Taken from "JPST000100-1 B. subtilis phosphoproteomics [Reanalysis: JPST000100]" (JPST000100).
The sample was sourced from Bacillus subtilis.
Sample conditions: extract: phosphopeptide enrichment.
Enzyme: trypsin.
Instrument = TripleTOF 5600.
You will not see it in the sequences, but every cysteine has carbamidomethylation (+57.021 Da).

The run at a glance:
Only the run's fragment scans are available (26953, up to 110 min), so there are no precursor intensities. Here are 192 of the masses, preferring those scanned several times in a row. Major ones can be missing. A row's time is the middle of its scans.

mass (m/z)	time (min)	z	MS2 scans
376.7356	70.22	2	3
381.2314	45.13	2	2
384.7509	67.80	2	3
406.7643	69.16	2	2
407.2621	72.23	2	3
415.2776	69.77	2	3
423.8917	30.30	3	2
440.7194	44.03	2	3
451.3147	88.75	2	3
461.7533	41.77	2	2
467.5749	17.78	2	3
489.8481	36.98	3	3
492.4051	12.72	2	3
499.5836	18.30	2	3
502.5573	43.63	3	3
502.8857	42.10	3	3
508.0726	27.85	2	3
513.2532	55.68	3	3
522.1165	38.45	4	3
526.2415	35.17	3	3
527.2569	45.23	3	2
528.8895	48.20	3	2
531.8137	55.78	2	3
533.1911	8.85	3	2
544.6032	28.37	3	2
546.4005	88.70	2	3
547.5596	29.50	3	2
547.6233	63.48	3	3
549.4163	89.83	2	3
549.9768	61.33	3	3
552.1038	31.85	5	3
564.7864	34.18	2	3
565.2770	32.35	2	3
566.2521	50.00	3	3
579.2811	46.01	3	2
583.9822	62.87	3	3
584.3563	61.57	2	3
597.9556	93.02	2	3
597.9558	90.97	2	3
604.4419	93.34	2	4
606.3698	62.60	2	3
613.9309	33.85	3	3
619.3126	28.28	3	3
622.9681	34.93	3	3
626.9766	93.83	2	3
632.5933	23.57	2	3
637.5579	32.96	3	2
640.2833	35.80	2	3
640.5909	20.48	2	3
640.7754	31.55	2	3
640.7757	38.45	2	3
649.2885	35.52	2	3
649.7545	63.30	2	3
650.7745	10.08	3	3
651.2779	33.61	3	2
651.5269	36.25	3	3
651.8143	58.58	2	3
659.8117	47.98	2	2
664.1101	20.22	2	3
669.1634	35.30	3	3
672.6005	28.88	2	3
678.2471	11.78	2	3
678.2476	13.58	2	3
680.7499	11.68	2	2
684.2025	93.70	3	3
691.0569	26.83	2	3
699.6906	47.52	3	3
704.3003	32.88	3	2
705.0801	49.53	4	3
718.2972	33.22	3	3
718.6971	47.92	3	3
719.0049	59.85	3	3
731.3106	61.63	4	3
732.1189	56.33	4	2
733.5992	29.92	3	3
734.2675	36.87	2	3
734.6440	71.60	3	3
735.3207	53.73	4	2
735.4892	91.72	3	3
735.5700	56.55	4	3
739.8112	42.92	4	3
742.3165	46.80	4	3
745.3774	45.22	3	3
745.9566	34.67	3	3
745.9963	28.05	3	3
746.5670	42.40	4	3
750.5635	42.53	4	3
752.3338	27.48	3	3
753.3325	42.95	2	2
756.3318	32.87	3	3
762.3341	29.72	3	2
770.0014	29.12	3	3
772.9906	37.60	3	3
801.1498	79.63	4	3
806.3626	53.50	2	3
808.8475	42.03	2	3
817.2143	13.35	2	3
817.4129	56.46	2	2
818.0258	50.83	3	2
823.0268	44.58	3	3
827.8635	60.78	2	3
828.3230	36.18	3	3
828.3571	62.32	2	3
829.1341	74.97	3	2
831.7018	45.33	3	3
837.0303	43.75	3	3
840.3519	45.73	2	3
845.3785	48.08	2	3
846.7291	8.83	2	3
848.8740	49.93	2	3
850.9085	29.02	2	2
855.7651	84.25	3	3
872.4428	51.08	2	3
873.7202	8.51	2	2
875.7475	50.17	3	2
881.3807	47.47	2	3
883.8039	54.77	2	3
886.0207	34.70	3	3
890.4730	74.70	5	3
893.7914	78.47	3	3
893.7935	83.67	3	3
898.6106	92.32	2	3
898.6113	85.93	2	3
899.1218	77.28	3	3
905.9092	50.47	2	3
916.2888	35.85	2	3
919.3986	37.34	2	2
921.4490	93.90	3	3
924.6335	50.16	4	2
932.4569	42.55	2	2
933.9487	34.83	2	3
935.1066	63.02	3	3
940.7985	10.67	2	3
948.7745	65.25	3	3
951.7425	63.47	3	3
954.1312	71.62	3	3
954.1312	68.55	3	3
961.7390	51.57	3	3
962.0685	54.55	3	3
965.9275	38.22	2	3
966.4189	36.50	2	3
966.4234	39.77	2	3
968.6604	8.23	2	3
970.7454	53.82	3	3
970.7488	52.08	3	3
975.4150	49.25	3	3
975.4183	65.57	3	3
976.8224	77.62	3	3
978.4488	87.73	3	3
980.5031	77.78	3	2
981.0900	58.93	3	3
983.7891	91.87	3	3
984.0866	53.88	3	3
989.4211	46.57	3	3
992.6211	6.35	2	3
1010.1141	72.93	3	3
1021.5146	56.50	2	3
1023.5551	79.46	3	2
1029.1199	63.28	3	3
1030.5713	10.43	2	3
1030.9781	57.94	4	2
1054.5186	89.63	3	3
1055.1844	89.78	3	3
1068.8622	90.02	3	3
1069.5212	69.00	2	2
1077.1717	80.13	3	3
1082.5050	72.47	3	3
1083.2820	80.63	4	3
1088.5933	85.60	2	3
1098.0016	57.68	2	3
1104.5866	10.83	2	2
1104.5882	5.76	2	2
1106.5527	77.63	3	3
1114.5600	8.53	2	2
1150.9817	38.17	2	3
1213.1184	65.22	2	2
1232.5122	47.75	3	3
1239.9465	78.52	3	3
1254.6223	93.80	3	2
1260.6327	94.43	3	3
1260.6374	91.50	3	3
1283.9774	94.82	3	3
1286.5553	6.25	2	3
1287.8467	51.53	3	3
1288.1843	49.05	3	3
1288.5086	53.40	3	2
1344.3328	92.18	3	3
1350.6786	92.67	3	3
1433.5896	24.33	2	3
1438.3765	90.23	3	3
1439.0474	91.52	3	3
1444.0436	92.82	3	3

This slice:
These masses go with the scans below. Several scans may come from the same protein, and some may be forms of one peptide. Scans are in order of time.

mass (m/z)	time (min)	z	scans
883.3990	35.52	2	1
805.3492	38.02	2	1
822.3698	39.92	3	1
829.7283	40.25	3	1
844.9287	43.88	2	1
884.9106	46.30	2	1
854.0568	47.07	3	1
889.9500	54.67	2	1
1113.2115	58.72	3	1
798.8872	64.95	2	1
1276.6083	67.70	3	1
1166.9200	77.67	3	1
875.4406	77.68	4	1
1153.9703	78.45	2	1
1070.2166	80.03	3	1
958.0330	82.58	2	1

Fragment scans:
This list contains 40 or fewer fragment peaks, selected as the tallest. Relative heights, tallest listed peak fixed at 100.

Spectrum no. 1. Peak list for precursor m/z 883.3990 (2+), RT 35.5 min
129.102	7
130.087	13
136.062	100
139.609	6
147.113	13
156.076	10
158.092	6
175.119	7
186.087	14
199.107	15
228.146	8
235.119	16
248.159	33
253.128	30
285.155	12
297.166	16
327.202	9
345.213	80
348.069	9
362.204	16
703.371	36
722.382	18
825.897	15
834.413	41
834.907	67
Peak assignments: 147.113 is y1 +K, 248.159 is y2 +T, 345.213 is y3 +P, 228.146 is b2 +RA, 129.102 is y1-H2O, 130.087 is y1-NH3, 327.202 is y3-H2O, 297.166 is b3-H3PO4, 834.413 is prec-H3PO4++, 834.907 is prec-H3PO4++ iso1
Candidates, best first:
* RAS(ph)QTSYFNANTPTK (weak, 60%)
* RASQTSYFNANT(ph)PTK (very weak, 10%)
* RASQTS(ph)YFNANTPTK (very weak, 10%)
* RASQT(ph)SYFNANTPTK (very weak, 5%)
* something unlisted (very weak, 15%)
These differ only in where the modification sits.

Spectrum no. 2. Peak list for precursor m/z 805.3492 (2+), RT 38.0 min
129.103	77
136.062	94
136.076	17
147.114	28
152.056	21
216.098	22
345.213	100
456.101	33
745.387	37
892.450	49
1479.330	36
Peak assignments: 147.114 is y1 +K, 345.213 is y3 +PT, 745.387 is y7, 892.450 is y8 +F, 129.103 is y1-H2O, 216.098 is int SQ, 136.076 is imm Y
Candidates, best first:
* ASQT(ph)SYFNANTPTK (weak, 50%)
* ASQTS(ph)YFNANTPTK (very weak, 25%)
* AS(ph)QTSYFNANTPTK (very weak, 10%)
These differ only in where the modification sits.

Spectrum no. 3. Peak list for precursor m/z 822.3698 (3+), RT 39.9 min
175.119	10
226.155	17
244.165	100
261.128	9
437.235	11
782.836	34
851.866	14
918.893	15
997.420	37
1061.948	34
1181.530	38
Peak assignments: 244.165 is y2 +PK, 1181.530 is b11, 782.836 is b14++ +HMD, 997.420 is b17++ +HYE, 1061.948 is b18++ +E, 226.155 is y2-H2O
Candidates, best first:
* SNTQGRGTFTMHMDHYEEVPK (strong, 90%)

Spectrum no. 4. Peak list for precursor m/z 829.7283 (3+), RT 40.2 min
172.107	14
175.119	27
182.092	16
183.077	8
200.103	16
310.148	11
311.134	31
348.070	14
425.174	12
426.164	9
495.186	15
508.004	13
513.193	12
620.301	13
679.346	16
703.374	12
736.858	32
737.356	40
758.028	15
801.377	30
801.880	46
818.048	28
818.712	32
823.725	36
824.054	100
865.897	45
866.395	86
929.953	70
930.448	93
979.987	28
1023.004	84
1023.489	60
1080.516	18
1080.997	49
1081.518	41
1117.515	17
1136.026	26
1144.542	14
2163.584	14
Peak assignments: 175.119 is y1 +R, 679.346 is y5, 1117.515 is y9, 736.858 is y12++ +AQR, 801.377 is y13++ +E, 865.897 is y14++ +E, 929.953 is y15++ +K, 1023.004 is y17++ +SV, 1080.516 is y18++ +D, 1144.542 is y19++ +Q, 200.103 is b2 +QA, 1136.026 is y19-NH3++, 182.092 is b2-H2O, 183.077 is b2-NH3, 310.148 is b3-H2O, 311.134 is b3-NH3, 425.174 is b4-H2O, 426.164 is b4-NH3, 513.193 is b5-NH3, 172.107 is a2, 823.725 is prec-H2O+++, 824.054 is prec-NH3+++, 737.356 is y12++ iso1, 801.880 is y13++ iso1, 866.395 is y14++ iso1, 930.448 is y15++ iso1
Candidates, best first:
* QAQDSVKEEAQRSGMYYVNQR (very strong, 99%)

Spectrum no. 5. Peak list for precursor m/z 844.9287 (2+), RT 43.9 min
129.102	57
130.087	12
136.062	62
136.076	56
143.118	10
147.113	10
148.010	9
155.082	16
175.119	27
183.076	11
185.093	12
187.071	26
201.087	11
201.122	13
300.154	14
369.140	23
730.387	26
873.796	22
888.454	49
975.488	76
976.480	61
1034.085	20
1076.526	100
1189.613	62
Peak assignments: 175.119 is y1 +R, 730.387 is y7, 888.454 is y9 +GT, 975.488 is y10 +S, 1076.526 is y11 +T, 1189.613 is y12 +L, 201.087 is b2 +EA, 183.076 is b2-H2O, 369.140 is b4-H2O, 155.082 is int GP, 185.093 is int PS, 187.071 is int EG, 201.122 is int SI, 300.154 is int EGL
Candidates, best first:
* EAEGLLTSGTSGPSINR (strong, 90%)

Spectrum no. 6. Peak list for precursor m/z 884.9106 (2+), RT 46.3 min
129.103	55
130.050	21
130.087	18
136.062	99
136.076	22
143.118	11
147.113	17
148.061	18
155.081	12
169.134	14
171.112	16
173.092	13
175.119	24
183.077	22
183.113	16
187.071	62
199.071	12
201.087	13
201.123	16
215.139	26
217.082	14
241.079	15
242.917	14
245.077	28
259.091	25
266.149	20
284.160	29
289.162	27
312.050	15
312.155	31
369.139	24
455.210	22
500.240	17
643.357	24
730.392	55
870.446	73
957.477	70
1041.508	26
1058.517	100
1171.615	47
Relative to scan 5, the neutral mass is about 79.96 Da heavier. Recurring here: that scan's b2, y1 and y7.
Peak assignments: 175.119 is y1 +R, 289.162 is y2 +N, 643.357 is y6, 730.392 is y7 +S, 201.087 is b2 +EA, 500.240 is b5 +EGL, 870.446 is y9-H3PO4, 957.477 is y10-H3PO4, 1058.517 is y11-H3PO4, 1171.615 is y12-H3PO4, 183.077 is b2-H2O, 369.139 is b4-H2O, 173.092 is a2, 143.118 is int GL-CO, 155.081 is int GP, 171.112 is int GL, 183.113 is int SI-H2O, 187.071 is int EG, 201.123 is int SI, 215.139 is int LT
Candidates, best first:
* EAEGLLTSGT(ph)SGPSINR (moderate, 75%)
* EAEGLLTS(ph)GTSGPSINR (very weak, 15%)
* EAEGLLTSGTS(ph)GPSINR (very weak, 5%)
These differ only in where the modification sits.

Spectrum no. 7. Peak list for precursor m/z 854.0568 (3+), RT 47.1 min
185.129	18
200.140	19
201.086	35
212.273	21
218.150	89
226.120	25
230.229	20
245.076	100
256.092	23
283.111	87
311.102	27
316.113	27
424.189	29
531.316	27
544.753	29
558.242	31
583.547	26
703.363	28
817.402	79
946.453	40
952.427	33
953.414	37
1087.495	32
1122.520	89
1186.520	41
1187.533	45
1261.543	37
Peak assignments: 218.150 is y2 +AK, 531.316 is y5 +EAI, 703.363 is y7 +GD, 817.402 is y8 +N, 946.453 is y9 +E, 1261.543 is y12 +DEA, 311.102 is b2 +M(ox)Y, 424.189 is b3 +L, 952.427 is b7, 558.242 is b8++ +Y, 1186.520 is b9 +A, 200.140 is y2-H2O, 1122.520 is b9-CH4SO, 283.111 is a2, 185.129 is int AI, 201.086 is int EA, 245.076 is int DE, 316.113 is int DEA, 1187.533 is b9 iso1
Candidates, best first:
* M(ox)YLERENYAIDEAENGDEAIAK (very strong, 99%)

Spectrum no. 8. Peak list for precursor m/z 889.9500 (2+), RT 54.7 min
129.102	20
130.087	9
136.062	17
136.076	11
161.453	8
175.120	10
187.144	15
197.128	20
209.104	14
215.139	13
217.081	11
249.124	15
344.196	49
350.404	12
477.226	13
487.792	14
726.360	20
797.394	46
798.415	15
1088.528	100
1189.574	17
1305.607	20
Peak assignments: 175.120 is y1 +R, 726.360 is y6, 797.394 is y7 +A, 1088.528 is y10 +PGH, 1189.574 is y11 +T, 215.139 is b2 +IT, 197.128 is b2-H2O, 344.196 is b3-H2O, 187.144 is a2, 209.104 is int HA, 217.081 is int DT, 249.124 is int TF
Candidates, best first:
* ITFLDTPGHAAFTTMR (strong, 90%)

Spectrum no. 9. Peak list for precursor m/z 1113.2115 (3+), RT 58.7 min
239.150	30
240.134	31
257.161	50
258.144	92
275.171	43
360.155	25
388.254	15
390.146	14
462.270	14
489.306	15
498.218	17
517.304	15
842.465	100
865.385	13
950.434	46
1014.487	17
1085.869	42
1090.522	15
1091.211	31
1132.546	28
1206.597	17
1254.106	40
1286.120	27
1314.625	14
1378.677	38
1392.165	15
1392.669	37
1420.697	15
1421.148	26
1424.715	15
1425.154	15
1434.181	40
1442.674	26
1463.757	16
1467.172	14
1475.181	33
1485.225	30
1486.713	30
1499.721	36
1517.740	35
Peak assignments: 275.171 is y2 +QK, 388.254 is y3 +I, 489.306 is y4 +T, 1014.487 is b16++, 1286.120 is b22++, 257.161 is y2-H2O, 258.144 is y2-NH3, 1091.211 is prec-CH4SO+++
Candidates, best first:
* EEAQRSGM(ox)YYVNQRWLGGTLTNFETIQK isolated at M+2 (weak, 55%)
* something unlisted (weak, 45%)

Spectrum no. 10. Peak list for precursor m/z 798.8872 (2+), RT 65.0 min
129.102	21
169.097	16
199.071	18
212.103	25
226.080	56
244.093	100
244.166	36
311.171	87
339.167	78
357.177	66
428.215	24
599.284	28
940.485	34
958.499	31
Peak assignments: 244.166 is y2 +PK, 244.093 is b2 +EN, 357.177 is b3 +I, 428.215 is b4 +A, 129.102 is y1-H2O, 958.499 is y9-H3PO4, 226.080 is b2-H2O, 339.167 is b3-H2O, 212.103 is int PN
Candidates, best first:
* ENIALPNLSSFS(ph)PK (weak, 55%)
* ENIALPNLS(ph)SFSPK (very weak, 20%)
* ENIALPNLSS(ph)FSPK (very weak, 20%)
These differ only in where the modification sits.

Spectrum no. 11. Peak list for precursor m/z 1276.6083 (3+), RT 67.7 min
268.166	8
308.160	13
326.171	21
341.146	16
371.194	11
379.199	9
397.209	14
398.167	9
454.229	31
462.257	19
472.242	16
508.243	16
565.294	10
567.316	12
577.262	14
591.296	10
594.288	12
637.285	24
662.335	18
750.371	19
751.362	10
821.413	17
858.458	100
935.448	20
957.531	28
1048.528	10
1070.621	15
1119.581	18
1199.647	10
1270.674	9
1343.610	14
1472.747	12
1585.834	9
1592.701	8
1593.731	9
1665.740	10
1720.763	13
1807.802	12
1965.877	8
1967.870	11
Peak assignments: 462.257 is y4, 591.296 is y5 +E, 662.335 is y6 +A, 858.458 is y8 +PV, 957.531 is y9 +V, 1070.621 is y10 +L, 1199.647 is y11 +E, 1270.674 is y12 +A, 1472.747 is y14 +SD, 1585.834 is y15 +I, 1343.610 is b11, 1967.870 is b17-H2O, 268.166 is int PVA, 397.209 is int PVAE
Candidates, best first:
* RLGFEQNSM(ox)TYGTYASYSAVISDAELVPVAESVEK (strong, 90%)
Further peaks fit a co-eluting peptide: GAEITISASGADENDALNALEETMK, charge 2, m/z 1275.60; its peaks: 371.194 is b4, 379.199 is y3, 472.242 is b5, 508.243 is y4, 637.285 is y5, 750.371 is y6, 821.413 is y7, 935.448 is y8, 1119.581 is y10, 1720.763 is y16, 1807.802 is y17, 1965.877 is y19

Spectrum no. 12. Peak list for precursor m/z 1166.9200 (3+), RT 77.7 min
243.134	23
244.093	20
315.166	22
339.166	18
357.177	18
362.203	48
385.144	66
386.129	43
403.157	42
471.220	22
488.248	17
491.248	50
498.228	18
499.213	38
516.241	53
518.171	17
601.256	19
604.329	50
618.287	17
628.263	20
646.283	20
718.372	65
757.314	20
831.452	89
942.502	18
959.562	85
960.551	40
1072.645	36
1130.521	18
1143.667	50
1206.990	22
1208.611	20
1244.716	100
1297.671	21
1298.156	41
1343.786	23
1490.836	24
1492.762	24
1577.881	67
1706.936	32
Peak assignments: 362.203 is y3 +NTK, 491.248 is y4 +E, 604.329 is y5 +L, 718.372 is y6 +N, 831.452 is y7 +L, 959.562 is y8 +K, 1072.645 is y9 +L, 1143.667 is y10 +A, 1244.716 is y11 +T, 1343.786 is y12 +V, 1490.836 is y13 +F, 1577.881 is y14 +S, 1706.936 is y15 +E, 1297.671 is y22++, 403.157 is b4, 516.241 is b5 +L, 385.144 is b4-H2O, 386.129 is b4-NH3, 498.228 is b5-H2O, 499.213 is b5-NH3, 646.283 is b6-NH3, 488.248 is a5, 243.134 is int EI, 244.093 is int NE, 315.166 is int SNL, 339.166 is int EIN-H2O, 357.177 is int EIN, 471.220 is int NLEN
Candidates, best first:
* SNSNLFEINCNEEKLESFVTALKLNLENTK (very strong, 99%)

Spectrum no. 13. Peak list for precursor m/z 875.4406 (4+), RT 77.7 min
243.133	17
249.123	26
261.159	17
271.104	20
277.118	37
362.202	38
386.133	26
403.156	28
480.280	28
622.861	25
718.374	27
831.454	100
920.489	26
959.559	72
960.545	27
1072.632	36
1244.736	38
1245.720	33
Same neutral mass as scan 12, in a different charge state and at about the same time. Shared peaks include that scan's b4, y3, y6, y7, y8, y9 and y11.
Peak assignments: 362.202 is y3 +NTK, 718.374 is y6 +NLE, 831.454 is y7 +L, 959.559 is y8 +K, 480.280 is y8++, 1072.632 is y9 +L, 1244.736 is y11 +TA, 622.861 is y11++, 403.156 is b4, 271.104 is b3-H2O, 386.133 is b4-NH3, 243.133 is int EI, 249.123 is int FE-CO, 261.159 is int LF, 277.118 is int FE
Candidates, best first:
* SNSNLFEINCNEEKLESFVTALKLNLENTK (weak, 60%)
* something unlisted (weak, 40%)

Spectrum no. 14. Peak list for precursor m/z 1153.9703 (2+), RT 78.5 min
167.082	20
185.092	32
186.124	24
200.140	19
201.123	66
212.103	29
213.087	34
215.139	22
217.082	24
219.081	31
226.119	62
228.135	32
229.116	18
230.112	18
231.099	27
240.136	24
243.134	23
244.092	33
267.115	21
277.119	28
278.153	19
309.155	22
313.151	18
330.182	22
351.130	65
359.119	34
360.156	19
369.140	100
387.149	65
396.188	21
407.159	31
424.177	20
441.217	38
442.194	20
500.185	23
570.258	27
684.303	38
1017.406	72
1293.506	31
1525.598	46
Peak assignments: 278.153 is y2 +MK, 441.217 is y3 +Y, 570.258 is y4 +E, 684.303 is y5 +N, 1017.406 is y8 +SMD, 1293.506 is y10 +FE, 1525.598 is y12 +TM, 231.099 is b2 +ET, 213.087 is b2-H2O, 387.149 is b4-H2O, 359.119 is int DNE, 407.159 is int NEY
Candidates, best first:
* ETSSMFVTMFESMDNEYMK (strong, 90%)

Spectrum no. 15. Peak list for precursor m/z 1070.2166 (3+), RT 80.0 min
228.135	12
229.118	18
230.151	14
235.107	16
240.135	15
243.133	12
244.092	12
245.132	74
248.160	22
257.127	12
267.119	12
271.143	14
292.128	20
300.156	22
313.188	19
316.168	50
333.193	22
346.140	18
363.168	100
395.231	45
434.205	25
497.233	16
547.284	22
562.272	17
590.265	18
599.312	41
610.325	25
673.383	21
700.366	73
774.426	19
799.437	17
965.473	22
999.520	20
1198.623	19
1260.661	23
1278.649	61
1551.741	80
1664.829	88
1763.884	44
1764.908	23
Peak assignments: 248.160 is y2 +TK, 395.231 is y3 +F, 599.312 is y5 +GF, 700.366 is y6 +T, 799.437 is y7 +V, 999.520 is y9 +EA, 1278.649 is y12 +HAA, 1551.741 is y15 +GTD, 1664.829 is y16 +L, 1763.884 is y17 +V, 245.132 is b2 +MI, 316.168 is b3 +A, 230.151 is y2-H2O, 590.265 is b5-NH3, 228.135 is int IGG, 235.107 is int YA, 292.128 is int QY, 300.156 is int EGL, 313.188 is int IAQ, 363.168 is int AQY, 434.205 is int AQYA
Candidates, best first:
* MIAQYAIGGQEGLLVLGTDHAAEAVTGFFTK (strong, 90%)

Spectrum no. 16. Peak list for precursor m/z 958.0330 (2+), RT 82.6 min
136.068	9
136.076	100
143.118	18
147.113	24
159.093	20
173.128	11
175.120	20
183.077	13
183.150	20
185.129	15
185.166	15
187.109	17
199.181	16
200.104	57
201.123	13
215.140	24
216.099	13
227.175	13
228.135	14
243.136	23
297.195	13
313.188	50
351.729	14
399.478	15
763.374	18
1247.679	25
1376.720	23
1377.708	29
Peak assignments: 175.120 is y1 +R, 1247.679 is y11, 1376.720 is y12 +E, 200.104 is b2 +AQ, 313.188 is b3 +L, 183.077 is b2-NH3
Candidates, best first:
* AQLLIEGMIVSLETIER (strong, 90%)

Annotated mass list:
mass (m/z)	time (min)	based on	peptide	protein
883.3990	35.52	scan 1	RAS(ph)QTSYFNANTPTK (site uncertain)	resD
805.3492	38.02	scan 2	ASQT(ph)SYFNANTPTK (site uncertain)	resD
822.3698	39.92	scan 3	SNTQGRGTFTMHMDHYEEVPK	fusA
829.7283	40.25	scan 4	QAQDSVKEEAQRSGMYYVNQR	rpsB
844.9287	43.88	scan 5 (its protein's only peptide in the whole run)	EAEGLLTSGTSGPSINR	yvcT (rests on one peptide)
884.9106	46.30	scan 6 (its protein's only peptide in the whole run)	EAEGLLTSGT(ph)SGPSINR (site uncertain)	yvcT (rests on one peptide)
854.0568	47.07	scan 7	M(ox)YLERENYAIDEAENGDEAIAK	resD
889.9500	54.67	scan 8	ITFLDTPGHAAFTTMR	infB
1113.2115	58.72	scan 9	EEAQRSGM(ox)YYVNQRWLGGTLTNFETIQK isolated at M+2 (uncertain)	rpsB, if the peptide is right
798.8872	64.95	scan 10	ENIALPNLSSFS(ph)PK (site uncertain)	rbsA
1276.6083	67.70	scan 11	RLGFEQNSM(ox)TYGTYASYSAVISDAELVPVAESVEK	yqhT
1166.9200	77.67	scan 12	SNSNLFEINCNEEKLESFVTALKLNLENTK	wapI
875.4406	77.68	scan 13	SNSNLFEINCNEEKLESFVTALKLNLENTK (uncertain)	wapI, if the peptide is right
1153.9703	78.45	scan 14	ETSSMFVTMFESMDNEYMK	ptsI
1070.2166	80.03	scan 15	MIAQYAIGGQEGLLVLGTDHAAEAVTGFFTK	nadE
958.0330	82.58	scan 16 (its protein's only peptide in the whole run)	AQLLIEGMIVSLETIER	prp (rests on one peptide)

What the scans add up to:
- Scans 1, 2 and 7: 3 peptides of Transcriptional regulatory protein ResD (resD, P35163). These scans cover residues 24-45 and 123-137 of its 240 residues.